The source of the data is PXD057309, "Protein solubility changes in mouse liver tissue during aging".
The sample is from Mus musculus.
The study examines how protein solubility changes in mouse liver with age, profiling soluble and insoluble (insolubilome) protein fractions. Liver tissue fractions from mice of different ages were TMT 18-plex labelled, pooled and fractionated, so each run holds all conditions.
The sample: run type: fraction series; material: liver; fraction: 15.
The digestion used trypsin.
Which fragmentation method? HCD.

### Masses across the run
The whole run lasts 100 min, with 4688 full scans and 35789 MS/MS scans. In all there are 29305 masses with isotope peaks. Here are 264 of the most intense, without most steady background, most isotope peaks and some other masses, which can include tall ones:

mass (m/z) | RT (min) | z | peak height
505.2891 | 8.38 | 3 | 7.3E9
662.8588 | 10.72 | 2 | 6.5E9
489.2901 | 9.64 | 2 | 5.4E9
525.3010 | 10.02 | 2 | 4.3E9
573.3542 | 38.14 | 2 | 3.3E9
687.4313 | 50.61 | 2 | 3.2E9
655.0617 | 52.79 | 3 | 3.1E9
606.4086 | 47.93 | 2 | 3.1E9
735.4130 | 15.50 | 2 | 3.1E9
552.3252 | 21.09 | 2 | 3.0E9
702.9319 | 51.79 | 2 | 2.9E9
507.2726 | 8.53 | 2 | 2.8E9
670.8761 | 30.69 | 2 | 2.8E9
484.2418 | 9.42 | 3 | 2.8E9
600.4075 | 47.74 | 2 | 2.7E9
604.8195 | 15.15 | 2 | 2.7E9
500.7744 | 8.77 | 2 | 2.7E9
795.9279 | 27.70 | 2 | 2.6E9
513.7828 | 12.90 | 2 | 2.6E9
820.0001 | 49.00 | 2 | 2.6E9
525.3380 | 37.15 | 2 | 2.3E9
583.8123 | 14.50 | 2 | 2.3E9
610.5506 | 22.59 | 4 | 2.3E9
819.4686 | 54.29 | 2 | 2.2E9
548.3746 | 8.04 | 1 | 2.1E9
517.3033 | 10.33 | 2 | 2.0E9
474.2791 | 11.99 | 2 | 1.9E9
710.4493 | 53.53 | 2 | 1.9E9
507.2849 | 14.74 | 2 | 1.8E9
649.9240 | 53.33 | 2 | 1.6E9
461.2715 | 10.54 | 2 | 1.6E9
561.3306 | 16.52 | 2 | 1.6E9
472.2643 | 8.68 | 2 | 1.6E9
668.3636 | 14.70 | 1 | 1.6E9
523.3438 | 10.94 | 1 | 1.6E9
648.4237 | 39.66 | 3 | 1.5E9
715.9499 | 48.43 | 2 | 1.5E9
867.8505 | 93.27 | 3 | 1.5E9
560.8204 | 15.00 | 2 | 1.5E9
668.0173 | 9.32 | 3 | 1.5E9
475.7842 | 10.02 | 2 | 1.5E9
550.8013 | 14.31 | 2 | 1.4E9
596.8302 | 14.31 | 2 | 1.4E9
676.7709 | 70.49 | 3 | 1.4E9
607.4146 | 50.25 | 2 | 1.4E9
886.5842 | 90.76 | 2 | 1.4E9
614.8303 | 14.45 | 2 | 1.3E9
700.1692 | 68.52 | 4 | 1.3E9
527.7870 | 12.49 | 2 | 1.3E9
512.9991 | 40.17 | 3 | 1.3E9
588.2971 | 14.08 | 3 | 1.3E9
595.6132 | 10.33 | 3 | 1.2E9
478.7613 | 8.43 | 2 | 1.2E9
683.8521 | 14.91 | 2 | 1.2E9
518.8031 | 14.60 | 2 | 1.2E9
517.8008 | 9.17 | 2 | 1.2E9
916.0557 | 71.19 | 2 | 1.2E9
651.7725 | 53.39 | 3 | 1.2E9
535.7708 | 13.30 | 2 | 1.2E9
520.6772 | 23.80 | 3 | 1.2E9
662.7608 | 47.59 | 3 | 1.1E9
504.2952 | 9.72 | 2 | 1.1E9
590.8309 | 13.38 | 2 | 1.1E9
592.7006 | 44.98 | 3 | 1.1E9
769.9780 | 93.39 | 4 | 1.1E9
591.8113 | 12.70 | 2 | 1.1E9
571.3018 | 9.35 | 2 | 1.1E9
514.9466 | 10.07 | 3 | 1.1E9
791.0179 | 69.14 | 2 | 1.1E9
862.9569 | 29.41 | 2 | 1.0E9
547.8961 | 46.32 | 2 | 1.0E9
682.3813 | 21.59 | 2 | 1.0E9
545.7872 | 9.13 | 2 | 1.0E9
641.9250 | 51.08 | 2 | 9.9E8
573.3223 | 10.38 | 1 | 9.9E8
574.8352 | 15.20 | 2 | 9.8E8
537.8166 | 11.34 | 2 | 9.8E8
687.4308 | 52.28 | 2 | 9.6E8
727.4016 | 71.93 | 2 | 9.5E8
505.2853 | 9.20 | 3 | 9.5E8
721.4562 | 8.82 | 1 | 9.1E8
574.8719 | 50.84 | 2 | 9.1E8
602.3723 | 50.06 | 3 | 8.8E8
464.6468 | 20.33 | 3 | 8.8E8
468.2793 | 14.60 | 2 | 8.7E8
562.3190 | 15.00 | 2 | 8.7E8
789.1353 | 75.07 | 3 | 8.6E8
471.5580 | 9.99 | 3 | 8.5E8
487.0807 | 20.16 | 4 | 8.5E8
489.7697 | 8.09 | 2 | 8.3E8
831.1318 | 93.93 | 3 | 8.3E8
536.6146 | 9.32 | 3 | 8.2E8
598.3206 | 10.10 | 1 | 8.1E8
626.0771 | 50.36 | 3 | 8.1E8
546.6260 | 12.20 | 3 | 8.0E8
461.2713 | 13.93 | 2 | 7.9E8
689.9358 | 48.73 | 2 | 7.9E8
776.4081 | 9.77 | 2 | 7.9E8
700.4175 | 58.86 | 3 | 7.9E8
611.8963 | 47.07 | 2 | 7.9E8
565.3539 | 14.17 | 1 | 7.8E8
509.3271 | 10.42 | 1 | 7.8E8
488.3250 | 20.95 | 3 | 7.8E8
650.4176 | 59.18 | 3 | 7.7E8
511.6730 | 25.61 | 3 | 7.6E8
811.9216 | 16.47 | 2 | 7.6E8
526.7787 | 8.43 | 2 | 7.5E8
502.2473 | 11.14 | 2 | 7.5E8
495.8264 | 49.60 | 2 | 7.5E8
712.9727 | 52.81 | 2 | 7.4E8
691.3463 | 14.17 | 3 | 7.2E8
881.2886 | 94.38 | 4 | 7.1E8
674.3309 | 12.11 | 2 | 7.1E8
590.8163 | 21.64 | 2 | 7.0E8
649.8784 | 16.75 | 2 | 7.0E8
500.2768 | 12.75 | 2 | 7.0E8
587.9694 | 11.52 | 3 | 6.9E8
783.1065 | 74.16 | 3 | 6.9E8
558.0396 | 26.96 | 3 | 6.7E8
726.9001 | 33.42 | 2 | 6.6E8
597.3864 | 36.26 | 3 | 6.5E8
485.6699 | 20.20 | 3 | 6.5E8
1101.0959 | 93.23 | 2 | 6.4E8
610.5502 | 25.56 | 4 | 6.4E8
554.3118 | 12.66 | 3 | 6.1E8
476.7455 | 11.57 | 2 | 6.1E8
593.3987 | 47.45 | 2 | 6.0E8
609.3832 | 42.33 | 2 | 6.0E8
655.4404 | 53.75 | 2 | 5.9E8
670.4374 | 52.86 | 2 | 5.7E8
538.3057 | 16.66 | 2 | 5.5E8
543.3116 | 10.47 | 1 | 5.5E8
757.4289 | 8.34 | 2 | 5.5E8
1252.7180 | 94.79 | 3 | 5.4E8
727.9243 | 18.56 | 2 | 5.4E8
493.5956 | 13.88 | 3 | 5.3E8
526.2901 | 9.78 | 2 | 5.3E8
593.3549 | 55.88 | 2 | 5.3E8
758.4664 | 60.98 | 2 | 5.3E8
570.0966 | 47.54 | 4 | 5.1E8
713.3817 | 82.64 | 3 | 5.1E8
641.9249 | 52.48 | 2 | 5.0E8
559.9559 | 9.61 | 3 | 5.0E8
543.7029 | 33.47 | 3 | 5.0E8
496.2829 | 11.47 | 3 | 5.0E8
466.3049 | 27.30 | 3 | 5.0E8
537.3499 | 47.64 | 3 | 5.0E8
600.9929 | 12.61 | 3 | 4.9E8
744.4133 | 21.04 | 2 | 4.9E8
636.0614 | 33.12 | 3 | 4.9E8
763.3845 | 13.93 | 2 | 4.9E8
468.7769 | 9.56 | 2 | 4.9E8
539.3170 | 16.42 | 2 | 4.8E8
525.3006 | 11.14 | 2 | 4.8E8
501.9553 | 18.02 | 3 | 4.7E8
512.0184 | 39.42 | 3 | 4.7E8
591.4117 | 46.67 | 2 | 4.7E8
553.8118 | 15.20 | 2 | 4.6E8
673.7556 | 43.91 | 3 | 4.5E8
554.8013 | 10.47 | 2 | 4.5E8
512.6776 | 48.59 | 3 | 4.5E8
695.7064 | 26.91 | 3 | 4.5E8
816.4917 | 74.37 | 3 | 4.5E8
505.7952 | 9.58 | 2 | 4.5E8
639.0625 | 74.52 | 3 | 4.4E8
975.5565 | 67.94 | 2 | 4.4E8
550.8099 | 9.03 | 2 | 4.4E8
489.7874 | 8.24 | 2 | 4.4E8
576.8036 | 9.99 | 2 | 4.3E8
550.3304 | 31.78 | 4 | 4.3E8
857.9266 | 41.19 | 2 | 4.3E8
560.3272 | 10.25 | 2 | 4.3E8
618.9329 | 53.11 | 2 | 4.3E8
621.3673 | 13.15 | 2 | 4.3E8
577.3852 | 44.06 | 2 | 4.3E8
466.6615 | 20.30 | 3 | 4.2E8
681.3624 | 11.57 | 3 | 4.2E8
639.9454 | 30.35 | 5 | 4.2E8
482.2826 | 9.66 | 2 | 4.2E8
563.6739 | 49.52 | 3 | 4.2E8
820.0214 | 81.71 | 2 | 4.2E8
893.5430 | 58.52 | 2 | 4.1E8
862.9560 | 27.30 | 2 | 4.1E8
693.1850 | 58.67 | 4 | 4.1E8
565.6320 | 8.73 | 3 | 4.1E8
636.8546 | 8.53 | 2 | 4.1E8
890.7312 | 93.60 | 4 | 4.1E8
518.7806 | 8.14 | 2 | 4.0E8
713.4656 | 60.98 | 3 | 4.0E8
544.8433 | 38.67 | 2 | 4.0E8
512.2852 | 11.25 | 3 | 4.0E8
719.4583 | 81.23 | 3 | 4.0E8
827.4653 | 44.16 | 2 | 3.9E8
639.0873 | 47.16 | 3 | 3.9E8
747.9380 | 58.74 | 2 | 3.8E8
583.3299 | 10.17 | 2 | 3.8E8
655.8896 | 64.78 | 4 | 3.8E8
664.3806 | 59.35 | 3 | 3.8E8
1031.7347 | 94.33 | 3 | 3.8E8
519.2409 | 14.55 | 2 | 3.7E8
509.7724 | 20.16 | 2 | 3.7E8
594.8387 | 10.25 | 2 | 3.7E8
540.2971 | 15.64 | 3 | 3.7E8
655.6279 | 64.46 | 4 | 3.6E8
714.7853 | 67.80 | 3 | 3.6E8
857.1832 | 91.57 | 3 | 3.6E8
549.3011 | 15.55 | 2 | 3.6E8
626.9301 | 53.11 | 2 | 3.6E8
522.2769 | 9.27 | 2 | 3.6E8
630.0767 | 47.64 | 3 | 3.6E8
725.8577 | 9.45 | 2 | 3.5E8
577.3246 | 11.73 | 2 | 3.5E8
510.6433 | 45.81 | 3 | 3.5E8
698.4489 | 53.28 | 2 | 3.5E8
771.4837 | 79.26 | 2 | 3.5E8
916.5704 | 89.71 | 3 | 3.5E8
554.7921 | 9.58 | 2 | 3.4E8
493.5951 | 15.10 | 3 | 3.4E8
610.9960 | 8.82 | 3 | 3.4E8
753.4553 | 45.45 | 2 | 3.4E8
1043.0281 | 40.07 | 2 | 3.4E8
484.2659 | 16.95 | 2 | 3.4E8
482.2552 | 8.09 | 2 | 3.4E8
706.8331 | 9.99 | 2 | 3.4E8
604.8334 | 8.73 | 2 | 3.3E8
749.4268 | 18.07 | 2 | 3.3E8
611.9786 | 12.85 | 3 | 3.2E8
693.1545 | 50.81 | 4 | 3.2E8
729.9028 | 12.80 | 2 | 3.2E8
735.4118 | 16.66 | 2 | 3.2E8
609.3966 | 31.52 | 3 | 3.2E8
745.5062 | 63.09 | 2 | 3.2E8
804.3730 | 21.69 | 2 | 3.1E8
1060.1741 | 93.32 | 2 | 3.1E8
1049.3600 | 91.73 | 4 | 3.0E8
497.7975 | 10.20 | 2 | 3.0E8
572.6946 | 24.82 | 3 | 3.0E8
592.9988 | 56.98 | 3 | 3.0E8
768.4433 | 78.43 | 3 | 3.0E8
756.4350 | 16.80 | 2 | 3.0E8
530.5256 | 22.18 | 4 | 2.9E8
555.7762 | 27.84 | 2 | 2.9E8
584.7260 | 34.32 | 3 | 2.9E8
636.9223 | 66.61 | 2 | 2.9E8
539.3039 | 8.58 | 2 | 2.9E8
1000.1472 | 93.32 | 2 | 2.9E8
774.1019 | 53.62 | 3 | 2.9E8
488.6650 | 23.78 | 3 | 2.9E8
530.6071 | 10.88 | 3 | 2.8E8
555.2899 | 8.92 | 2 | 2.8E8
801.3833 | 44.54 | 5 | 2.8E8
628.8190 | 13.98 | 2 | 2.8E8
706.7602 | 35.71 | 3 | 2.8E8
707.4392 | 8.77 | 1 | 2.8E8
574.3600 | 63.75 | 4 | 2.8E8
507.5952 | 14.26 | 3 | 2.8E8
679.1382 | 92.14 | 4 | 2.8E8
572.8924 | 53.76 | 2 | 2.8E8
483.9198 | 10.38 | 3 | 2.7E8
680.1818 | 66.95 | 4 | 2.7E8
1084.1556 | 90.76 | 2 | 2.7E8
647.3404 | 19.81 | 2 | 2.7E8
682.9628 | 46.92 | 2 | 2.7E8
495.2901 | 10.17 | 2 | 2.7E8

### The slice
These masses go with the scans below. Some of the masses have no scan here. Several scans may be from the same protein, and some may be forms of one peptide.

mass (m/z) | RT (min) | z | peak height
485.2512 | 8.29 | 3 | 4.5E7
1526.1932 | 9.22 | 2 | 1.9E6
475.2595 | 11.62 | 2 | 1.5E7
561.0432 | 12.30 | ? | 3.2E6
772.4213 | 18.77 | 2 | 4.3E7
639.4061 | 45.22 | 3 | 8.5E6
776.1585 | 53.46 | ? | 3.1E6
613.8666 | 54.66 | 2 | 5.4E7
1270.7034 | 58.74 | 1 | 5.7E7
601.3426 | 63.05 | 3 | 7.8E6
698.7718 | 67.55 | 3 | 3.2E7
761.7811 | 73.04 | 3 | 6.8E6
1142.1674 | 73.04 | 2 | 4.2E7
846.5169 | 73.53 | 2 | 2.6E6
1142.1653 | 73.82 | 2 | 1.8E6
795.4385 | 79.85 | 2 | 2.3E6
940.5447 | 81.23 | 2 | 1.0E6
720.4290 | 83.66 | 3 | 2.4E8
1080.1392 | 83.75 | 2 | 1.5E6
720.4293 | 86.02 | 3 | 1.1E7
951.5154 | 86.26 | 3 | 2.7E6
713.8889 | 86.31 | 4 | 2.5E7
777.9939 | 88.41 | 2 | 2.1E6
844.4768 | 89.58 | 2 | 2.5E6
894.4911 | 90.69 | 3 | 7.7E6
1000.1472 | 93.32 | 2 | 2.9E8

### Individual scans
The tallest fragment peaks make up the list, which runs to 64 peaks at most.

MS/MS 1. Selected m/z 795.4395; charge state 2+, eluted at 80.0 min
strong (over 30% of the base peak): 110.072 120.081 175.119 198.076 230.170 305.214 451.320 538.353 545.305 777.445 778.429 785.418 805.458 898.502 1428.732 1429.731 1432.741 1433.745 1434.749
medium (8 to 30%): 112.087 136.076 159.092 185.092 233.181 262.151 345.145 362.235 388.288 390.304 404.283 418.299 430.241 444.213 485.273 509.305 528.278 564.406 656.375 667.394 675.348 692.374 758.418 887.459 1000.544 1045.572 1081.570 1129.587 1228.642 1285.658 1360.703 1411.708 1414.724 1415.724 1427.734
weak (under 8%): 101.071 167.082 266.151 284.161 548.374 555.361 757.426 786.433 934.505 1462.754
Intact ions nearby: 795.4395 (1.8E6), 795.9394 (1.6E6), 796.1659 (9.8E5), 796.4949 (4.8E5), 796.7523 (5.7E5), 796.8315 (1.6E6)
Suggested sequence: [+304.2071]-GFFELFPSVSR, probability 99%
Source protein: Aspartyl aminopeptidase (Dnpep, Q9Z2W0)
Matched peaks: {"imm(R-NH3)": 112.087, "imm(F)": 120.081, "y1": 175.119, "y2": 262.151, "internal PSV-H2O": 266.151, "internal PSV": 284.161, "intact tag": 305.214, "b1": 362.235, "y4-H2O": 430.241, "b2": 509.305, "y5-NH3": 528.278, "y5": 545.305, "b3": 656.375, "y6-NH3": 675.348, "y6": 692.374, "a4": 757.426, "b4": 785.418, "precursor-H2O^2": 786.433, "y7": 805.458, "b5": 898.502, "y8": 934.505, "b6": 1045.572, "y9": 1081.570, "y10": 1228.642}

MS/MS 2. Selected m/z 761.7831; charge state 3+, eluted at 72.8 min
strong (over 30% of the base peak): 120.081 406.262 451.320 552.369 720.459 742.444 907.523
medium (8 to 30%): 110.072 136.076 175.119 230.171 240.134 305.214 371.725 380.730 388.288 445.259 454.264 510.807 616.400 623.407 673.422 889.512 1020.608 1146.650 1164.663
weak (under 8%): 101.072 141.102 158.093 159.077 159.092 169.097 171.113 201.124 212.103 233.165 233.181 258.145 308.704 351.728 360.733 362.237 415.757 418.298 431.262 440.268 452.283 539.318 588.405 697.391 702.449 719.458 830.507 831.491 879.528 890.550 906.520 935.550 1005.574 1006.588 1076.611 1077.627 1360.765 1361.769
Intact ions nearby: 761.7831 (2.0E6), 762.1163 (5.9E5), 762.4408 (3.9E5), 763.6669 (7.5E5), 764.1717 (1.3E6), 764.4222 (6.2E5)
Suggested sequence: [+304.2071]-TPIGSFLGSLASQPATK[+304.2071], probability 99%
Source protein: Acetyl-CoA acetyltransferase, mitochondrial (Acat1, Q8QZT1)
Matched peaks: {"imm(Q)": 101.072, "imm(F)": 120.081, "internal PA-CO": 141.102, "internal AS": 159.077, "internal PA": 169.097, "internal IG": 171.113, "internal SL": 201.124, "internal IGS-H2O": 240.134, "internal IGS": 258.145, "intact tag": 305.214, "y4-H2O^2": 351.728, "y4^2": 360.733, "b1": 406.262, "y5-H2O^2": 415.757, "y1": 451.320, "y2": 552.369, "a3": 588.405, "b3": 616.400, "y3": 623.407, "b4": 673.422, "y4-H2O": 702.449, "y4": 720.459, "b5-H2O": 742.444, "y5-H2O": 830.507, "y5-NH3": 831.491, "a6": 879.528, "b6-H2O": 889.512, "b6": 907.523, "y6": 935.550, "y7": 1006.588, "b7": 1020.608, "b8": 1077.627, "b9-H2O": 1146.650, "b9": 1164.663}

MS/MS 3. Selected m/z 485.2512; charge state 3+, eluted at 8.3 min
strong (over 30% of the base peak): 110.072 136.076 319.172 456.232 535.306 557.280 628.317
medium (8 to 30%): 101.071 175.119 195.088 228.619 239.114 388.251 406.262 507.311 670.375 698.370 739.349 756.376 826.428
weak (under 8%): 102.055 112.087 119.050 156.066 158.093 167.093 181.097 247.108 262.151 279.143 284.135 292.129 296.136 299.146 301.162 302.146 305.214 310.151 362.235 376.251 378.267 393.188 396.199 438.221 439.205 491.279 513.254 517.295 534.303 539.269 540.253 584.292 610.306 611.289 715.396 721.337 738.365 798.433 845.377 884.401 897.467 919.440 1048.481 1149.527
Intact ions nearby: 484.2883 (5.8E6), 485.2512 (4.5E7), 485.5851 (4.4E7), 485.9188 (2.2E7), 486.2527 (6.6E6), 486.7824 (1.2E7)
Suggested sequence: [+304.2071]-TEYQATHGSR, probability 99%
Source protein: Band 4.1-like protein 4B (Epb41l4b, Q9JMC8)
Matched peaks: {"imm(Q)": 101.071, "imm(E)": 102.055, "imm(H)": 110.072, "imm(R-NH3)": 112.087, "imm(Y)": 136.076, "y1-NH3": 158.093, "internal HG-CO": 167.093, "y1": 175.119, "internal HG": 195.088, "y4^2": 228.619, "internal TH": 239.114, "y2": 262.151, "y5^2": 279.143, "internal YQ": 292.129, "internal THG": 296.136, "y3-H2O": 301.162, "y3-NH3": 302.146, "intact tag": 305.214, "internal ATH": 310.151, "y3": 319.172, "a1": 378.267, "b1": 406.262, "y4-H2O": 438.221, "y4-NH3": 439.205, "y4": 456.232, "a2": 507.311, "b2-H2O": 517.295, "b2": 535.306, "y5-H2O": 539.269, "y5-NH3": 540.253, "y5": 557.280, "y6-H2O": 610.306, "y6-NH3": 611.289, "y6": 628.317, "a3": 670.375, "b3": 698.370, "y7-H2O": 738.365, "y7-NH3": 739.349, "y7": 756.376, "a4": 798.433, "b4": 826.428, "b5": 897.467, "y8": 919.440, "y9": 1048.481}

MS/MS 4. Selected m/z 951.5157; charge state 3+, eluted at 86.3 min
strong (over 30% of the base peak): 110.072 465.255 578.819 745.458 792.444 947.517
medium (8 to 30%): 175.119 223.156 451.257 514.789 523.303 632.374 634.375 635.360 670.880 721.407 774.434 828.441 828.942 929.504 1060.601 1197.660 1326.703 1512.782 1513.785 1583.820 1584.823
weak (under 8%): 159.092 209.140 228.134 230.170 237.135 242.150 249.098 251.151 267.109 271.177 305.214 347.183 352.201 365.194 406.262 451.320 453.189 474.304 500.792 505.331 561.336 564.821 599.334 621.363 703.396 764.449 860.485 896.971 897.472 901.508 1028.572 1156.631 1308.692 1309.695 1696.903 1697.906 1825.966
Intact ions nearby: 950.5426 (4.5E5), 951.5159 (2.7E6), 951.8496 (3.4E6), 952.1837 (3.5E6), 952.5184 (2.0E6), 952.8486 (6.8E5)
Suggested sequence: [+304.2071]-TVESAHVQLAWEHISDLASSVLR, probability 99%
Source protein: Aromatic-L-amino-acid decarboxylase (Ddc, O88533)
Matched peaks: {"imm(H)": 110.072, "imm(W)": 159.092, "y1": 175.119, "internal HV-CO": 209.140, "internal HI-CO": 223.156, "internal VQ": 228.134, "internal HV": 237.135, "internal QL": 242.150, "internal EH-H2O": 249.098, "internal HI": 251.151, "internal EH": 267.109, "y2-NH3": 271.177, "intact tag": 305.214, "internal HVQ": 365.194, "b1": 406.262, "internal WEH": 453.189, "b6^2": 465.255, "y4": 474.304, "b2": 505.331, "b7^2": 514.789, "y5": 561.336, "b8^2": 578.819, "y11^2": 599.334, "y6": 632.374, "b3": 634.375, "b9^2": 635.360, "b10^2": 670.880, "b4-H2O": 703.396, "b4": 721.407, "y7": 745.458, "a5": 764.449, "b5-H2O": 774.434, "b5": 792.444, "b12^2": 828.441, "b12^2 13C": 828.942, "y8": 860.485, "b13^2": 896.971, "b13^2 13C": 897.472, "a6": 901.508, "b6": 929.504, "y9": 947.517, "b7": 1028.572, "y10": 1060.601, "b8": 1156.631, "y11": 1197.660, "y12-H2O": 1308.692, "y12-H2O 13C": 1309.695, "y12": 1326.703, "y13": 1512.782, "y13 13C": 1513.785, "y14": 1583.820, "y14 13C": 1584.823, "y15": 1696.903, "y15 13C": 1697.906}

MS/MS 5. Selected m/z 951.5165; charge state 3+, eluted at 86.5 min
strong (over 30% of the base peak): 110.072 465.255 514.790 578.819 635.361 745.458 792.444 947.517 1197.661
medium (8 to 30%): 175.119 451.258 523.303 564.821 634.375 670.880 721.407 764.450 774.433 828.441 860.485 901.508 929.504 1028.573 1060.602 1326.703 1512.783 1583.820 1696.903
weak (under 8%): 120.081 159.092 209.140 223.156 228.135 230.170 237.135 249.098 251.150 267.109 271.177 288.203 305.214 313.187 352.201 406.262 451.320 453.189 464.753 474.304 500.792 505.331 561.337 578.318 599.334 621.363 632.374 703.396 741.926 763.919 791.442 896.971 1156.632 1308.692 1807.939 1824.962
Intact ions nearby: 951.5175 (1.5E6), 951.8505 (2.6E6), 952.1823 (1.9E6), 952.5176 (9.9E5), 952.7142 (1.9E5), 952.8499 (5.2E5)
The same precursor as scan 4 and at about the same time. The peaks in common include that scan's y9, y10, y11, y11^2, y12, y13, y14 and y15.
Suggested sequence: [+304.2071]-TVESAHVQLAWEHISDLASSVLR, probability 99%
Source protein: Aromatic-L-amino-acid decarboxylase (Ddc, O88533)
Matched peaks: {"imm(H)": 110.072, "imm(W)": 159.092, "y1": 175.119, "internal HV-CO": 209.140, "internal HI-CO": 223.156, "internal VQ": 228.135, "internal HV": 237.135, "internal EH-H2O": 249.098, "internal HI": 251.150, "internal EH": 267.109, "y2-NH3": 271.177, "y2": 288.203, "intact tag": 305.214, "internal QLA": 313.187, "b1": 406.262, "internal WEH": 453.189, "b6^2": 465.255, "y4": 474.304, "b2": 505.331, "b7^2": 514.790, "y5": 561.337, "b8^2": 578.819, "y11^2": 599.334, "y6": 632.374, "b3": 634.375, "b9^2": 635.361, "b10^2": 670.880, "b4-H2O": 703.396, "b4": 721.407, "y7": 745.458, "b11^2": 763.919, "a5": 764.450, "b5-H2O": 774.433, "b5": 792.444, "b12^2": 828.441, "y8": 860.485, "b13^2": 896.971, "a6": 901.508, "b6": 929.504, "y9": 947.517, "b7": 1028.573, "y10": 1060.602, "b8": 1156.632, "y11": 1197.661, "y12-H2O": 1308.692, "y12": 1326.703, "y13": 1512.783, "y14": 1583.820, "y15": 1696.903, "y16-NH3": 1807.939, "y16": 1824.962}

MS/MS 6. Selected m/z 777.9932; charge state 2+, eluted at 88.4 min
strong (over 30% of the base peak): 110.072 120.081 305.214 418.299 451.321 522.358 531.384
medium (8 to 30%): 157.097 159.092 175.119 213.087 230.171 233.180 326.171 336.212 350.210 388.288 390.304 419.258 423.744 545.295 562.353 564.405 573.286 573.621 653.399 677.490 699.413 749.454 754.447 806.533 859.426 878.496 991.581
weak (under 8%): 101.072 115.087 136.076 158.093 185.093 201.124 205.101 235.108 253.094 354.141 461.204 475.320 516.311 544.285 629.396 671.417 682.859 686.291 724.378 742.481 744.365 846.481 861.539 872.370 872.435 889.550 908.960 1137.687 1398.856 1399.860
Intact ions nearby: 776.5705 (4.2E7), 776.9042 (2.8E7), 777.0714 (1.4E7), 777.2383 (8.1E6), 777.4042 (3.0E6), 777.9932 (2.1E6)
Suggested sequence: [+304.2071]-LPYAELIK[+304.2071], probability 98%
Source protein: Enpp5 protein (Enpp5, Q5FWJ8)
Matched peaks: {"imm(Y)": 136.076, "intact tag": 305.214, "a1": 390.304, "b1": 418.299, "y1": 451.321, "internal PYAE": 461.204, "y2": 564.405, "y3": 677.490, "b4": 749.454, "y4": 806.533, "b5": 878.496, "b6": 991.581, "y7": 1137.687}

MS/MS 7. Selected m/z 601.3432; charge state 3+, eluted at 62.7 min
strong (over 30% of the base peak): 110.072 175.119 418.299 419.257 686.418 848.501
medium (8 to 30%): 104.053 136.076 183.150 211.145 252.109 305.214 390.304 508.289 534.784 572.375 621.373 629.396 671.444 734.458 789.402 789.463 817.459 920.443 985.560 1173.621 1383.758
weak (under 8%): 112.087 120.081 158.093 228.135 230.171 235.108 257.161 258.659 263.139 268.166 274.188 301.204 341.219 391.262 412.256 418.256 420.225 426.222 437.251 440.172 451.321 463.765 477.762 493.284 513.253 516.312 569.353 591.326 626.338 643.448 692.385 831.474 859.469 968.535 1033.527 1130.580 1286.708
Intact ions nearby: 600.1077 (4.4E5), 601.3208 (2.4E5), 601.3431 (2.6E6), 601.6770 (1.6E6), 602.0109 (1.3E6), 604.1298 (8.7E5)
Suggested sequence: [+304.2071]-NPLGMHNLLAYVR, probability 99%
Source protein: Antiviral innate immune response effector IFIT1 (Ifit1, Q64282)
Matched peaks: {"imm(M)": 104.053, "imm(H)": 110.072, "imm(R-NH3)": 112.087, "imm(Y)": 136.076, "y1-NH3": 158.093, "y1": 175.119, "internal PL-CO": 183.150, "internal PL": 211.145, "internal NL": 228.135, "internal AY": 235.108, "internal HN": 252.109, "y2-NH3": 257.161, "internal YV": 263.139, "internal PLG": 268.166, "y2": 274.188, "intact tag": 305.214, "internal NLL": 341.219, "a1": 391.262, "internal NLLA": 412.256, "b1": 419.257, "y3-NH3": 420.225, "y3": 437.251, "internal GMHN": 440.172, "b6^2": 477.762, "y8^2": 493.284, "y4": 508.289, "b2": 516.312, "b7^2": 534.784, "b8^2": 591.326, "y5": 621.373, "b3": 629.396, "b4": 686.418, "y12^2": 692.385, "y6": 734.458, "a5": 789.463, "b5": 817.459, "y7-NH3": 831.474, "y7": 848.501, "y8-NH3": 968.535, "y8": 985.560, "y10": 1173.621, "y11": 1286.708, "y12": 1383.758}
Probably mixed in: [+304.2071]-IPGVPIMYLSNHR (3+, m/z 601.01): y3 426.222, y4 513.253, b3 572.375, y5 626.338, b4 671.444, y6 789.402, y7 920.443, y8 1033.527, y9 1130.580

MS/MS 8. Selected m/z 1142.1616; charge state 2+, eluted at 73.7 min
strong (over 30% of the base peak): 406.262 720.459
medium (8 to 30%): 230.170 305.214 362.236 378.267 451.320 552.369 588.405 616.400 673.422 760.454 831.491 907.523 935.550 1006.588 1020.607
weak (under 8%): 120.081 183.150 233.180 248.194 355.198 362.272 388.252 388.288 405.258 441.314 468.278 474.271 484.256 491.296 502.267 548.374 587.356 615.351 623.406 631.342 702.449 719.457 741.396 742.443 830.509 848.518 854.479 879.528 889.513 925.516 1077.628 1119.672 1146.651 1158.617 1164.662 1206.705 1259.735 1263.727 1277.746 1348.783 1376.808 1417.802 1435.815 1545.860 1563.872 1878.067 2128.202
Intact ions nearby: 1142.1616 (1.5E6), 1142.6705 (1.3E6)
Same neutral mass as scan 2, in a different charge state. Recurring here: that scan's b8, b9, y1, y2, y3, y4, y6 and y7.
Suggested sequence: [+304.2071]-TPIGSFLGSLASQPATK[+304.2071], probability 90%
Source protein: Acetyl-CoA acetyltransferase, mitochondrial (Acat1, Q8QZT1)
Matched peaks: {"imm(F)": 120.081, "intact tag": 305.214, "internal PIGS": 355.198, "a1": 378.267, "b1": 406.262, "y1": 451.320, "internal PIGSF": 502.267, "y2": 552.369, "a3": 588.405, "internal PIGSFL": 615.351, "b3": 616.400, "y3": 623.406, "b4": 673.422, "y4-H2O": 702.449, "y4": 720.459, "b5-H2O": 742.443, "b5": 760.454, "y5-H2O": 830.509, "y5-NH3": 831.491, "y5": 848.518, "a6": 879.528, "b6-H2O": 889.513, "b6": 907.523, "y6": 935.550, "y7": 1006.588, "b7": 1020.607, "b8": 1077.628, "y8": 1119.672, "b9-H2O": 1146.651, "b9": 1164.662, "y9": 1206.705, "b10-H2O": 1259.735, "y10": 1263.727, "b10": 1277.746, "b11": 1348.783, "y11": 1376.808, "b12-H2O": 1417.802, "b12": 1435.815, "b13-H2O": 1545.860, "b13": 1563.872, "y16": 1878.067}

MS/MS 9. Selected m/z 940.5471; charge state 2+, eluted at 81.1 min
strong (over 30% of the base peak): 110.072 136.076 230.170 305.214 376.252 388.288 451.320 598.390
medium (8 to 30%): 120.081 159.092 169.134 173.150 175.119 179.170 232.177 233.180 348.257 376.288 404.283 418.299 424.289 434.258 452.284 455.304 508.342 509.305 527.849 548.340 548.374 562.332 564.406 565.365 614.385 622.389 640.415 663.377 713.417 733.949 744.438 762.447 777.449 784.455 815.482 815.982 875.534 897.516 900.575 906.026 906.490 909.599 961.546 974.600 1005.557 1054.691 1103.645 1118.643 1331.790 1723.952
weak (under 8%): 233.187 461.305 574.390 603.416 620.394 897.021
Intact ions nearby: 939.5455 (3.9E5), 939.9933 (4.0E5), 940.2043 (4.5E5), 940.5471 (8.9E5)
Suggested sequence: [+304.2071]-AWTVLVEYYK[+304.2071], probability 99%
Source protein: Bifunctional 3'-phosphoadenosine 5'-phosphosulfate synthase 1 (Papss1, Q60967)
Matched peaks: {"imm(Y)": 136.076, "imm(W)": 159.092, "intact tag": 305.214, "a1": 348.257, "b1": 376.252, "y1": 451.320, "b2": 562.332, "y2": 614.385, "b3": 663.377, "b4-H2O": 744.438, "b4": 762.447, "y3": 777.449, "b5": 875.534, "y4": 906.490, "b6": 974.600, "y5": 1005.557, "b7": 1103.645, "y6": 1118.643}

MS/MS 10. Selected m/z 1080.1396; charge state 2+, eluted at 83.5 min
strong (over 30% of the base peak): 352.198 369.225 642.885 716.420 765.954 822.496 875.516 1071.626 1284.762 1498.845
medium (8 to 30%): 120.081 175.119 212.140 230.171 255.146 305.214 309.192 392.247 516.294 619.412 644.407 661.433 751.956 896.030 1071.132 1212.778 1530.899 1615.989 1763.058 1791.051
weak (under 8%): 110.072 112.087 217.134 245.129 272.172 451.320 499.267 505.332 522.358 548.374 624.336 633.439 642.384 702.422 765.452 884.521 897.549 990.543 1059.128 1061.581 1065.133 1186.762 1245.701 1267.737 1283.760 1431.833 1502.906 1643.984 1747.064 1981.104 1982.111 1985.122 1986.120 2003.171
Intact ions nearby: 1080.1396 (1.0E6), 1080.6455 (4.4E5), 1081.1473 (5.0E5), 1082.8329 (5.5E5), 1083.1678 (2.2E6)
Suggested sequence: [+304.2071]-SLRPGVAIADFVIFPPR, probability 99%
Source protein: Homogentisate 1,2-dioxygenase (Hgd, O09173)
Matched peaks: {"imm(R-NH3)": 112.087, "imm(F)": 120.081, "y1": 175.119, "internal FP-CO": 217.134, "internal FP": 245.129, "y2-NH3": 255.146, "y2": 272.172, "intact tag": 305.214, "y3-NH3": 352.198, "y3": 369.225, "b1": 392.247, "y4-NH3": 499.267, "b2": 505.332, "y4": 516.294, "a3": 633.439, "b10^2": 642.885, "b3-NH3": 644.407, "b3": 661.433, "b11^2": 716.420, "b12^2": 765.954, "b13^2": 822.496, "y7": 875.516, "y16^2": 884.521, "b14^2": 896.030, "b6-NH3": 897.549, "y8": 990.543, "y9": 1061.581, "precursor-H2O^2": 1071.132, "precursor-NH3^2": 1071.626, "y11": 1245.701, "b10-NH3": 1267.737, "b10": 1284.762, "b11": 1431.833, "y14": 1498.845, "a12": 1502.906, "b12": 1530.899, "a13": 1615.989, "b13": 1643.984, "a14": 1763.058, "b14": 1791.051}

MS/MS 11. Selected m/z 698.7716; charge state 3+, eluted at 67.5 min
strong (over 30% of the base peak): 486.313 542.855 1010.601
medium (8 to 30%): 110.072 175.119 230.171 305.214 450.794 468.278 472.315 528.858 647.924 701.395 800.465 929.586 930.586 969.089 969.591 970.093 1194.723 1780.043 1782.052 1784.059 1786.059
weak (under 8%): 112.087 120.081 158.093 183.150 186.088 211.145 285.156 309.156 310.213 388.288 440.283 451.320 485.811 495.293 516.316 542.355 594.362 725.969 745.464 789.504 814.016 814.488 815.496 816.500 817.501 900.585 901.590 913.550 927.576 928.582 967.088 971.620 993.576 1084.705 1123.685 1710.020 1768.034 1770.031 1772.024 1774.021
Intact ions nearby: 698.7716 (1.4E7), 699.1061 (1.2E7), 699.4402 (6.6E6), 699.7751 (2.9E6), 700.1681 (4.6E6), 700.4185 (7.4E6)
Suggested sequence: [+304.2071]-YK[+304.2071]AIPIVGQVLER, probability 99%
Source protein: Microsomal triglyceride transfer protein large subunit (Mttp, O08601)
Matched peaks: {"imm(R-NH3)": 112.087, "y1-NH3": 158.093, "y1": 175.119, "internal IP-CO": 183.150, "internal GQ": 186.088, "internal IP": 211.145, "internal VGQ": 285.156, "intact tag": 305.214, "internal PIV": 310.213, "a1": 440.283, "b2^2": 450.794, "b1": 468.278, "b3^2": 486.313, "internal PIVGQ": 495.293, "y4": 516.316, "b4^2": 542.855, "internal PIVGQV": 594.362, "b6^2": 647.924, "y6": 701.395, "b8^2": 725.969, "y7": 800.465, "y12^2": 814.016, "b2": 900.585, "y8": 913.550, "b3": 971.620, "y9-NH3": 993.576, "y9": 1010.601, "b4": 1084.705, "y10": 1123.685, "y11": 1194.723}

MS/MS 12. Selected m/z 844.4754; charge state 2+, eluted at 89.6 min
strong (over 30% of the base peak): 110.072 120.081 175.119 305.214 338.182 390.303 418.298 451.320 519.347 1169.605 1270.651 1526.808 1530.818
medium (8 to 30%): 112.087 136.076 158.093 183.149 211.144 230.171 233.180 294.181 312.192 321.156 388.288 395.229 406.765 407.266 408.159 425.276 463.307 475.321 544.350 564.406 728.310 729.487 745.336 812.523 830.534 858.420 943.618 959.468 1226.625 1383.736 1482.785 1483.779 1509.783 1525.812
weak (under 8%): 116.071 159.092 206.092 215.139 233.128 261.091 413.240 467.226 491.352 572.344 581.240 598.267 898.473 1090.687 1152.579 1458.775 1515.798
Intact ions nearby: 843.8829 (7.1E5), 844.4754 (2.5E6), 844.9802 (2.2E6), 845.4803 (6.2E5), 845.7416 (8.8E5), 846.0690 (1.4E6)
Suggested sequence: [+304.2071]-LTPITIFMEYR, probability 99%
Source protein: Integrin alpha-V (Itgav, P43406)
Matched peaks: {"imm(R-NH3)": 112.087, "imm(F)": 120.081, "imm(Y)": 136.076, "y1-NH3": 158.093, "y1": 175.119, "internal PI-CO": 183.149, "internal PI": 211.144, "internal IT": 215.139, "internal ME": 261.091, "internal TPI-H2O": 294.181, "intact tag": 305.214, "internal TPI": 312.192, "y2-NH3": 321.156, "y2": 338.182, "a1": 390.303, "internal FME": 408.159, "internal TPIT": 413.240, "b1": 418.298, "internal PITI": 425.276, "y3": 467.226, "a2": 491.352, "b2": 519.347, "internal PITIF": 572.344, "y4-NH3": 581.240, "y4": 598.267, "y5-NH3": 728.310, "b4": 729.487, "y5": 745.336, "b5-H2O": 812.523, "b5": 830.534, "y6": 858.420, "b6": 943.618, "y7": 959.468, "b7": 1090.687, "y9-NH3": 1152.579, "y9": 1169.605, "y10": 1270.651}

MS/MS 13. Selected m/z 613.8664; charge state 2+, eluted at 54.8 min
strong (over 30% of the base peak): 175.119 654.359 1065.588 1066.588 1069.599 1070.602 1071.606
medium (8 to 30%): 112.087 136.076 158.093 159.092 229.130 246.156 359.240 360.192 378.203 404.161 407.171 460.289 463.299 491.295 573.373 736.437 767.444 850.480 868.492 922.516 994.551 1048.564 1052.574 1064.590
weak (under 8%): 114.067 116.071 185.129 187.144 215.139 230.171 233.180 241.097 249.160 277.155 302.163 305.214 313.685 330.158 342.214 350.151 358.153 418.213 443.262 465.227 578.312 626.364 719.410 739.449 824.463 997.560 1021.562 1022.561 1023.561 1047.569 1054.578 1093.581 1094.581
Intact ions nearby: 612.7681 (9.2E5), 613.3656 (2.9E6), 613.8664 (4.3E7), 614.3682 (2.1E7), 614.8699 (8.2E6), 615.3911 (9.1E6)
Suggested sequence: [+304.2071]-WYLTLAR, probability 99%
Source protein: Methylsterol monooxygenase 1 (Msmo1, Q9CRA4)
Matched peaks: {"imm(R-NH3)": 112.087, "imm(Y)": 136.076, "y1-NH3": 158.093, "imm(W)": 159.092, "y1": 175.119, "y2-NH3": 229.130, "y2": 246.156, "intact tag": 305.214, "y3-NH3": 342.214, "y3": 359.240, "internal YLT-H2O": 360.192, "internal YLT": 378.203, "y4-NH3": 443.262, "y4": 460.289, "a1": 463.299, "b1": 491.295, "y5": 573.373, "a2": 626.364, "b2": 654.359, "y6-NH3": 719.410, "y6": 736.437, "a3": 739.449, "b3": 767.444, "b4-H2O": 850.480, "b4": 868.492}

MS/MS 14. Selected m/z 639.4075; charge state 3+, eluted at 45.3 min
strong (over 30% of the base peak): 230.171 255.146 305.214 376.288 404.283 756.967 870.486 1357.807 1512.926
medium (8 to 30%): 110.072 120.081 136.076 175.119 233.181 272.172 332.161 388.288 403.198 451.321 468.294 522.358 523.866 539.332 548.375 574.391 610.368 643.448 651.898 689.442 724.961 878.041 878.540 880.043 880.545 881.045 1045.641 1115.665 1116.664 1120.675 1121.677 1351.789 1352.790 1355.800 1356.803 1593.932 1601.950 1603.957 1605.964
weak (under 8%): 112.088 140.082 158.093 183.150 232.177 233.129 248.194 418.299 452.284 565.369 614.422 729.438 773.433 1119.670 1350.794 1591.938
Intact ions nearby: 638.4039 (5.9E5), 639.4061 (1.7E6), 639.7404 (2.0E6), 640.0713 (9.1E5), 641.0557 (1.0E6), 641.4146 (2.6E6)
Suggested sequence: [+304.2071]-VPLK[+304.2071]PYAAPVPR, probability 99%
Source protein: Misshapen-like kinase 1 (Mink1, Q9JM52)
Matched peaks: {"imm(R-NH3)": 112.088, "imm(Y)": 136.076, "y1-NH3": 158.093, "y1": 175.119, "y2-NH3": 255.146, "y2": 272.172, "intact tag": 305.214, "internal PYA": 332.161, "a1": 376.288, "internal PYAA": 403.198, "b1": 404.283, "y4": 468.294, "b4^2": 523.866, "y5": 539.332, "y6": 610.368, "b3": 614.422, "internal PLK[+304.2071]": 643.448, "y9^2": 651.898, "b7^2": 689.442, "b8^2": 724.961, "y11^2": 756.967, "y7": 773.433, "y8": 870.486, "y11": 1512.926}

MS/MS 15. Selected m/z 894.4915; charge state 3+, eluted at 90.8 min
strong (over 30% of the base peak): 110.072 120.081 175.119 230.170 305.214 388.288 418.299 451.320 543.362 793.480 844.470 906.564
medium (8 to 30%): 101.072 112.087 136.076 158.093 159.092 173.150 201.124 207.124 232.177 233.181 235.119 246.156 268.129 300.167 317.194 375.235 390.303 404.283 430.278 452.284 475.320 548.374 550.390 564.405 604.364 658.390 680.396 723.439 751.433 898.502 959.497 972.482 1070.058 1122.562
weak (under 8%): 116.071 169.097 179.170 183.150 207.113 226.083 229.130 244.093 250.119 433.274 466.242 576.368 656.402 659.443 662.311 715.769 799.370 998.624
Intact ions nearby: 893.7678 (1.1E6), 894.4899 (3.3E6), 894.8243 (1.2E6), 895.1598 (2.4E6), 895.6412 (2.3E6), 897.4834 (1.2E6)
Suggested sequence: [+304.2071]-LGEFFQTK[+304.2071]YDWDLLAAR, probability 99%
Source protein: 116 kDa U5 small nuclear ribonucleoprotein component (Eftud2, O08810)
Matched peaks: {"imm(Q)": 101.072, "imm(R-NH3)": 112.087, "imm(F)": 120.081, "imm(Y)": 136.076, "y1-NH3": 158.093, "imm(W)": 159.092, "y1": 175.119, "y2-NH3": 229.130, "y2": 246.156, "y3-NH3": 300.167, "intact tag": 305.214, "y3": 317.194, "a1": 390.303, "b1": 418.299, "y4": 430.278, "b2": 475.320, "y5": 543.362, "a3": 576.368, "b3": 604.364, "y6": 658.390, "a4": 723.439, "b4": 751.433, "y7": 844.470, "b5": 898.502, "y8": 959.497, "b12^2": 1070.058, "y9": 1122.562}

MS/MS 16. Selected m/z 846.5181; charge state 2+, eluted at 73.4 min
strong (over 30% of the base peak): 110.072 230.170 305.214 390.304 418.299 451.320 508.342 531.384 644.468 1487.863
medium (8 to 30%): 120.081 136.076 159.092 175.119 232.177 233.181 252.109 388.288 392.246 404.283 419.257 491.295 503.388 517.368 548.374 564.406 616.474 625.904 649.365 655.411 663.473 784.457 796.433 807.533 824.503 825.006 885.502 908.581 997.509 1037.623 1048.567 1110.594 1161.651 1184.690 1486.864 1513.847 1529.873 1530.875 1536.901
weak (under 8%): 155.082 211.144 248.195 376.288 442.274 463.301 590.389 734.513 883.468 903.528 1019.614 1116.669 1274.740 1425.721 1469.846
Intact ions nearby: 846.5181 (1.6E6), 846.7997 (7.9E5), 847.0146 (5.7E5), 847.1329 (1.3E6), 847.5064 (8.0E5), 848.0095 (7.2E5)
Suggested sequence: [+304.2071]-LLIYTEFGK[+304.2071], probability 99%
Source protein: Homogentisate 1,2-dioxygenase (Hgd, O09173)
Matched peaks: {"imm(F)": 120.081, "imm(Y)": 136.076, "intact tag": 305.214, "a1": 390.304, "b1": 418.299, "y1": 451.320, "a2": 503.388, "y2": 508.342, "b2": 531.384, "a3": 616.474, "b3": 644.468, "y3": 655.411, "y4": 784.457, "b4": 807.533, "y5": 885.502, "b5": 908.581, "b6-H2O": 1019.614, "b6": 1037.623, "y6": 1048.567, "y7": 1161.651, "b7": 1184.690, "y8": 1274.740}
Probably mixed in: [+304.2071]-WGTFSNLWEHNQAVIK[+304.2071] (3+, m/z 846.80): y2 564.406, b3 649.365, y3 663.473, y4 734.513, b4 796.433, b5 883.468, b6 997.509, b7 1110.594, b9 1425.721

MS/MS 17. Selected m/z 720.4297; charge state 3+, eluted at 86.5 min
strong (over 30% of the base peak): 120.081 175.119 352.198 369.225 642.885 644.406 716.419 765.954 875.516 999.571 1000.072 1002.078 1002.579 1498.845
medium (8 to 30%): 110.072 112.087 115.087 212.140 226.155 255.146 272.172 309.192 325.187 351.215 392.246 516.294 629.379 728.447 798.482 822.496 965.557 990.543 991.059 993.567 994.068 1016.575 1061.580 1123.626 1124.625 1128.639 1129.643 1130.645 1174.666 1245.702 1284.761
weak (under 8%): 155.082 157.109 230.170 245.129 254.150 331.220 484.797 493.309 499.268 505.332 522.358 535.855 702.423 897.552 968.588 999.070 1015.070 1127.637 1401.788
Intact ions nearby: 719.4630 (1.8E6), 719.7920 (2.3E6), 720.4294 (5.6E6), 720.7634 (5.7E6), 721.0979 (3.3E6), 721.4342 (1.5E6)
The same neutral mass as scan 10, at another charge, but 3 min later. The peaks in common include scan 10's y2, y3, y4, y7, y8, y9, y11 and y14.
Suggested sequence: [+304.2071]-SLRPGVAIADFVIFPPR, probability 99%
Source protein: Homogentisate 1,2-dioxygenase (Hgd, O09173)
Matched peaks: {"imm(R-NH3)": 112.087, "imm(F)": 120.081, "internal PG": 155.082, "y1-H2O": 157.109, "y1": 175.119, "internal FP": 245.129, "internal PGV": 254.150, "y2-NH3": 255.146, "y2": 272.172, "internal PGVA": 325.187, "b3^2": 331.220, "y3-H2O": 351.215, "y3-NH3": 352.198, "y3": 369.225, "b1": 392.246, "b7-NH3^2": 484.797, "b7^2": 493.309, "y4-NH3": 499.268, "b2": 505.332, "y4": 516.294, "y5": 629.379, "b10^2": 642.885, "b3-NH3": 644.406, "b11^2": 716.419, "y6": 728.447, "b12^2": 765.954, "b5-NH3": 798.482, "b13^2": 822.496, "y7": 875.516, "b6-NH3": 897.552, "b7-NH3": 968.588, "y8": 990.543, "y9": 1061.580, "y10": 1174.666, "y11": 1245.702, "b10": 1284.761, "y13": 1401.788, "y14": 1498.845}

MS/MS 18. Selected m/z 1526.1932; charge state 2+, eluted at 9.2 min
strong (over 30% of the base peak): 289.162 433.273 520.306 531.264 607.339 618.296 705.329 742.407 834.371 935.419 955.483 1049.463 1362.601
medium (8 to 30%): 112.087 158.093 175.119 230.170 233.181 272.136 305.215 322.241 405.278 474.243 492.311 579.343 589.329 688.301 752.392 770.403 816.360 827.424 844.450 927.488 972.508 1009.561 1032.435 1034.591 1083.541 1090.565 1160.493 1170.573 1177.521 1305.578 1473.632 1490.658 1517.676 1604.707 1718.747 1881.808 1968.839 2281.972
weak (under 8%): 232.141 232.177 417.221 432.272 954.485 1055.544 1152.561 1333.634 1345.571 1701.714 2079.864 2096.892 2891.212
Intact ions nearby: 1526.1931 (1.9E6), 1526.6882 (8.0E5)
Suggested sequence: [+304.2071]-QSSYGQQSYNNQGQQNTESSGGQGGR, probability 99%
Source protein: TAF15 RNA polymerase II, TATA box binding protein (TBP)-associated factor (Taf15, Q8BQ46)
Matched peaks: {"imm(R-NH3)": 112.087, "y1-NH3": 158.093, "y1": 175.119, "y2": 232.141, "y3-NH3": 272.136, "y3": 289.162, "intact tag": 305.215, "a1": 405.278, "y4": 417.221, "b1": 433.273, "y5": 474.243, "a2": 492.311, "b2": 520.306, "y6": 531.264, "a3": 579.343, "b3-H2O": 589.329, "b3": 607.339, "y7": 618.296, "y8-NH3": 688.301, "y8": 705.329, "a4": 742.407, "b4-H2O": 752.392, "b4": 770.403, "y9-H2O": 816.360, "b5": 827.424, "y9": 834.371, "a6": 927.488, "y10": 935.419, "b6": 955.483, "y11-NH3": 1032.435, "y11": 1049.463, "a7": 1055.544, "b7": 1083.541, "b8-H2O": 1152.561, "y12-NH3": 1160.493, "b8": 1170.573, "y12": 1177.521, "y13": 1305.578, "b9": 1333.634, "y14-NH3": 1345.571, "y14": 1362.601, "y15-NH3": 1473.632, "y15": 1490.658, "precursor-NH3^2": 1517.676, "y16": 1604.707, "y17-NH3": 1701.714, "y17": 1718.747, "y18": 1881.808, "y19": 1968.839, "y20-NH3": 2079.864, "y20": 2096.892, "y22": 2281.972}

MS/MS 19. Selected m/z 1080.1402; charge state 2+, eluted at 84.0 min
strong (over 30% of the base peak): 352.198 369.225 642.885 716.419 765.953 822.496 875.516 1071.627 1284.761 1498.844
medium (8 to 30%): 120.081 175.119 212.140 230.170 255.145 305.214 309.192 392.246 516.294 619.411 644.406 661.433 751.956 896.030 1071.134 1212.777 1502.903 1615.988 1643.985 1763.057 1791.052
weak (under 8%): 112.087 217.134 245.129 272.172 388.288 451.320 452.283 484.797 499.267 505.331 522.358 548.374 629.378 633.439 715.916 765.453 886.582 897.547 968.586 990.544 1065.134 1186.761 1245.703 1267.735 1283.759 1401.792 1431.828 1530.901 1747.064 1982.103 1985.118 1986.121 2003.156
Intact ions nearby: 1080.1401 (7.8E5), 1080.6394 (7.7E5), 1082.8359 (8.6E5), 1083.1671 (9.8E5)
The same precursor as scan 10. Shared peaks include scan 10's y1, y2, y3, y4, y7, y8, y11 and y14.
Suggested sequence: [+304.2071]-SLRPGVAIADFVIFPPR, probability 99%
Source protein: Homogentisate 1,2-dioxygenase (Hgd, O09173)
Matched peaks: {"imm(R-NH3)": 112.087, "imm(F)": 120.081, "y1": 175.119, "internal FP-CO": 217.134, "internal FP": 245.129, "y2-NH3": 255.145, "y2": 272.172, "intact tag": 305.214, "y3-NH3": 352.198, "y3": 369.225, "b1": 392.246, "y4-NH3": 499.267, "b2": 505.331, "y4": 516.294, "y5": 629.378, "a3": 633.439, "b10^2": 642.885, "b3-NH3": 644.406, "b3": 661.433, "b11^2": 716.419, "b12^2": 765.953, "b13^2": 822.496, "y7": 875.516, "b14^2": 896.030, "b6-NH3": 897.547, "b7-NH3": 968.586, "y8": 990.544, "precursor-H2O^2": 1071.134, "precursor-NH3^2": 1071.627, "y11": 1245.703, "b10-NH3": 1267.735, "b10": 1284.761, "y13": 1401.792, "b11": 1431.828, "y14": 1498.844, "a12": 1502.903, "b12": 1530.901, "a13": 1615.988, "b13": 1643.985, "a14": 1763.057, "b14": 1791.052}

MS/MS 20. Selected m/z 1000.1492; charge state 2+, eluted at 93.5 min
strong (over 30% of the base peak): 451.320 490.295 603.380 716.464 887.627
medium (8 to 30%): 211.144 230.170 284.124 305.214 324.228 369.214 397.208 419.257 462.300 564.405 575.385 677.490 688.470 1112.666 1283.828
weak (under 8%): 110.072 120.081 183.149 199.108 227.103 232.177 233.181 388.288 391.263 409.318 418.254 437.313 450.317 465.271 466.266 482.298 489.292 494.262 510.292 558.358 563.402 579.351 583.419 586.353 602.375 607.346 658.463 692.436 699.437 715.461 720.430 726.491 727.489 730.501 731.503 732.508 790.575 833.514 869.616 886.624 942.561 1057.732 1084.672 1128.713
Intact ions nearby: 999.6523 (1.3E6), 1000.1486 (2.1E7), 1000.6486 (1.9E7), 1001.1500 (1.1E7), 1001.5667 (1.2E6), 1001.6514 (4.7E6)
Suggested sequence: [+304.2071]-NALLPEGIPLLLK[+304.2071], probability 99%
Source protein: Microsomal triglyceride transfer protein large subunit (Mttp, O08601)
Matched peaks: {"internal LP-CO": 183.149, "internal PE-CO": 199.108, "internal LP": 211.144, "internal PE": 227.103, "internal PEG": 284.124, "intact tag": 305.214, "internal LLP": 324.228, "a1": 391.263, "internal LPEG": 397.208, "b1": 419.257, "internal IPLL": 437.313, "y1": 451.320, "a2": 462.300, "b2": 490.295, "internal PEGIP": 494.262, "y2": 564.405, "a3": 575.385, "b3-NH3": 586.353, "b3": 603.380, "internal PEGIPL": 607.346, "y3": 677.490, "a4": 688.470, "b4-NH3": 699.437, "b4": 716.464, "y4": 790.575, "y5": 887.627, "b6": 942.561, "y7": 1057.732, "a8": 1084.672, "b8": 1112.666, "y9": 1283.828}

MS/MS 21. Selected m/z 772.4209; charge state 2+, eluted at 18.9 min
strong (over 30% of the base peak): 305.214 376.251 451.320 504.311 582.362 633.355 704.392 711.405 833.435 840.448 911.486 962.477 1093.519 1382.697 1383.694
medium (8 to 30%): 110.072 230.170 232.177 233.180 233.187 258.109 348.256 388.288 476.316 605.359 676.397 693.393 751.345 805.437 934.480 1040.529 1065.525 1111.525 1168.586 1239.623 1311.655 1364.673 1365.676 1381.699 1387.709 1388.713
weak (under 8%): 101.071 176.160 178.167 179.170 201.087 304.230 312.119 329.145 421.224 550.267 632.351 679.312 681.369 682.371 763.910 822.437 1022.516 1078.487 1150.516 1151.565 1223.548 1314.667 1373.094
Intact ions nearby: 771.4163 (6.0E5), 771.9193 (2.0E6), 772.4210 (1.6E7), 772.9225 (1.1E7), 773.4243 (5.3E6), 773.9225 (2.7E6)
Suggested sequence: [+304.2071]-AQEAEEMK[+304.2071], probability 99%
Source protein: Torsin-1A-interacting protein 1 (Tor1aip1, Q921T2)
Matched peaks: {"imm(Q)": 101.071, "internal EA": 201.087, "internal QE": 258.109, "intact tag": 305.214, "internal QEA": 329.145, "a1": 348.256, "b1": 376.251, "y1": 451.320, "a2": 476.316, "b2": 504.311, "y2": 582.362, "a3": 605.359, "b3": 633.355, "a4": 676.397, "y3-H2O": 693.393, "b4": 704.392, "y3": 711.405, "precursor-NH3^2": 763.910, "a5": 805.437, "y4-H2O": 822.437, "b5": 833.435, "y4": 840.448, "y5": 911.486, "a6": 934.480, "b6": 962.477, "y6-H2O": 1022.516, "y6": 1040.529, "a7": 1065.525, "b7": 1093.519, "y7-NH3": 1151.565, "y7": 1168.586}

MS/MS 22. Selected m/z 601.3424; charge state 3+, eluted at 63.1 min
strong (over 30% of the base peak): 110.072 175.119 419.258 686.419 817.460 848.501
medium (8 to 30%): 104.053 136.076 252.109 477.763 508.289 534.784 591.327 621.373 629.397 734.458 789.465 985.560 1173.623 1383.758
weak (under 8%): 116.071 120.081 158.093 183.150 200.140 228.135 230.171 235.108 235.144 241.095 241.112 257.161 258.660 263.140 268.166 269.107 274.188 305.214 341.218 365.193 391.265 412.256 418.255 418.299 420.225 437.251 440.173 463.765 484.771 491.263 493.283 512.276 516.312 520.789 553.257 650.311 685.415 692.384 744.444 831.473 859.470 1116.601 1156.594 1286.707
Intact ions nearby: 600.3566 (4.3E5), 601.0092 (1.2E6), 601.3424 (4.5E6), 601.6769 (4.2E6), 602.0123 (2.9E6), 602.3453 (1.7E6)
Same precursor as scan 7 and at about the same time. The peaks in common include scan 7's y6, y7, y8, y8^2, y10, y11, y12 and y12^2.
Suggested sequence: [+304.2071]-NPLGMHNLLAYVR, probability 99%
Source protein: Antiviral innate immune response effector IFIT1 (Ifit1, Q64282)
Matched peaks: {"imm(M)": 104.053, "imm(H)": 110.072, "imm(Y)": 136.076, "y1-NH3": 158.093, "y1": 175.119, "internal NL-CO": 200.140, "internal NL": 228.135, "internal AY": 235.108, "internal YV-CO": 235.144, "internal MH-CO": 241.112, "internal HN": 252.109, "y2-NH3": 257.161, "internal YV": 263.140, "internal PLG": 268.166, "internal MH": 269.107, "y2": 274.188, "intact tag": 305.214, "internal NLL": 341.218, "internal HNL": 365.193, "a1": 391.265, "internal NLLA": 412.256, "b1": 419.258, "y3-NH3": 420.225, "y3": 437.251, "internal GMHN": 440.173, "b6^2": 477.763, "y8-NH3^2": 484.771, "y4-NH3": 491.263, "y8^2": 493.283, "y4": 508.289, "b2": 516.312, "b7^2": 534.784, "b8^2": 591.327, "y5": 621.373, "b3": 629.397, "internal PLGMHN": 650.311, "b4": 686.419, "y12^2": 692.384, "y6": 734.458, "a5": 789.465, "b5": 817.460, "y7-NH3": 831.473, "y7": 848.501, "y8": 985.560, "y9": 1116.601, "y10-NH3": 1156.594, "y10": 1173.623, "y11": 1286.707, "y12": 1383.758}

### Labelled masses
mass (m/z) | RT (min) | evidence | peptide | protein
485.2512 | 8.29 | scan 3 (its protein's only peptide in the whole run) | [+304.2071]-TEYQATHGSR | Epb41l4b (rests on one peptide)
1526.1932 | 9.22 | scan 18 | [+304.2071]-QSSYGQQSYNNQGQQNTESSGGQGGR | Taf15
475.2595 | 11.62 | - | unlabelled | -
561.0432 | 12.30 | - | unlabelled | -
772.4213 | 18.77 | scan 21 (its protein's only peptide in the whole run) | [+304.2071]-AQEAEEMK[+304.2071] | Tor1aip1 (rests on one peptide)
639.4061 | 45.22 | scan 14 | [+304.2071]-VPLK[+304.2071]PYAAPVPR | Mink1
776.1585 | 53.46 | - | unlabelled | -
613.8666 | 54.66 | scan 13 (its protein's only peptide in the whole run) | [+304.2071]-WYLTLAR | Msmo1 (rests on one peptide)
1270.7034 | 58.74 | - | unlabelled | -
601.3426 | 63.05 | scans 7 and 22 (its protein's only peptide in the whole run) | [+304.2071]-NPLGMHNLLAYVR | Ifit1 (rests on one peptide)
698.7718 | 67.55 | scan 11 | [+304.2071]-YK[+304.2071]AIPIVGQVLER | Mttp
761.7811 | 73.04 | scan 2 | [+304.2071]-TPIGSFLGSLASQPATK[+304.2071] | Acat1
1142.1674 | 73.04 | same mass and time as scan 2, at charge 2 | [+304.2071]-TPIGSFLGSLASQPATK[+304.2071] | Acat1
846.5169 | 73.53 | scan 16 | [+304.2071]-LLIYTEFGK[+304.2071] | Hgd
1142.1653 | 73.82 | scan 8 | [+304.2071]-TPIGSFLGSLASQPATK[+304.2071] | Acat1
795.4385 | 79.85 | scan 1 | [+304.2071]-GFFELFPSVSR | Dnpep
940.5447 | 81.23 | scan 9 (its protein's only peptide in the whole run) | [+304.2071]-AWTVLVEYYK[+304.2071] | Papss1 (rests on one peptide)
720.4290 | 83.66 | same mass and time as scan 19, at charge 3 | [+304.2071]-SLRPGVAIADFVIFPPR | Hgd
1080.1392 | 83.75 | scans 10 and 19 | [+304.2071]-SLRPGVAIADFVIFPPR | Hgd
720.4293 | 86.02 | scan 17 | [+304.2071]-SLRPGVAIADFVIFPPR | Hgd
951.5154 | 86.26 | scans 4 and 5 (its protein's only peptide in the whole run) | [+304.2071]-TVESAHVQLAWEHISDLASSVLR | Ddc (rests on one peptide)
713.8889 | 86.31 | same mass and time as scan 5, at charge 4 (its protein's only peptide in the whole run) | [+304.2071]-TVESAHVQLAWEHISDLASSVLR | Ddc (rests on one peptide)
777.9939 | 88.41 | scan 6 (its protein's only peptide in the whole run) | [+304.2071]-LPYAELIK[+304.2071] | Enpp5 (rests on one peptide)
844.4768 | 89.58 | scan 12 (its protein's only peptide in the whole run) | [+304.2071]-LTPITIFMEYR | Itgav (rests on one peptide)
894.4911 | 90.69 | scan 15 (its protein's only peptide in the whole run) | [+304.2071]-LGEFFQTK[+304.2071]YDWDLLAAR | Eftud2 (rests on one peptide)
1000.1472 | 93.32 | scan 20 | [+304.2071]-NALLPEGIPLLLK[+304.2071] | Mttp

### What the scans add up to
- Scans 10, 16, 17 and 19: 2 peptides of Homogentisate 1,2-dioxygenase (Hgd, O09173). These scans cover residues 163-171 and 305-321 of its 445 residues.
- Scans 11 and 20: 2 peptides of Microsomal triglyceride transfer protein large subunit (Mttp, O08601). These scans cover residues 284-296 and 479-491 of its 894 residues.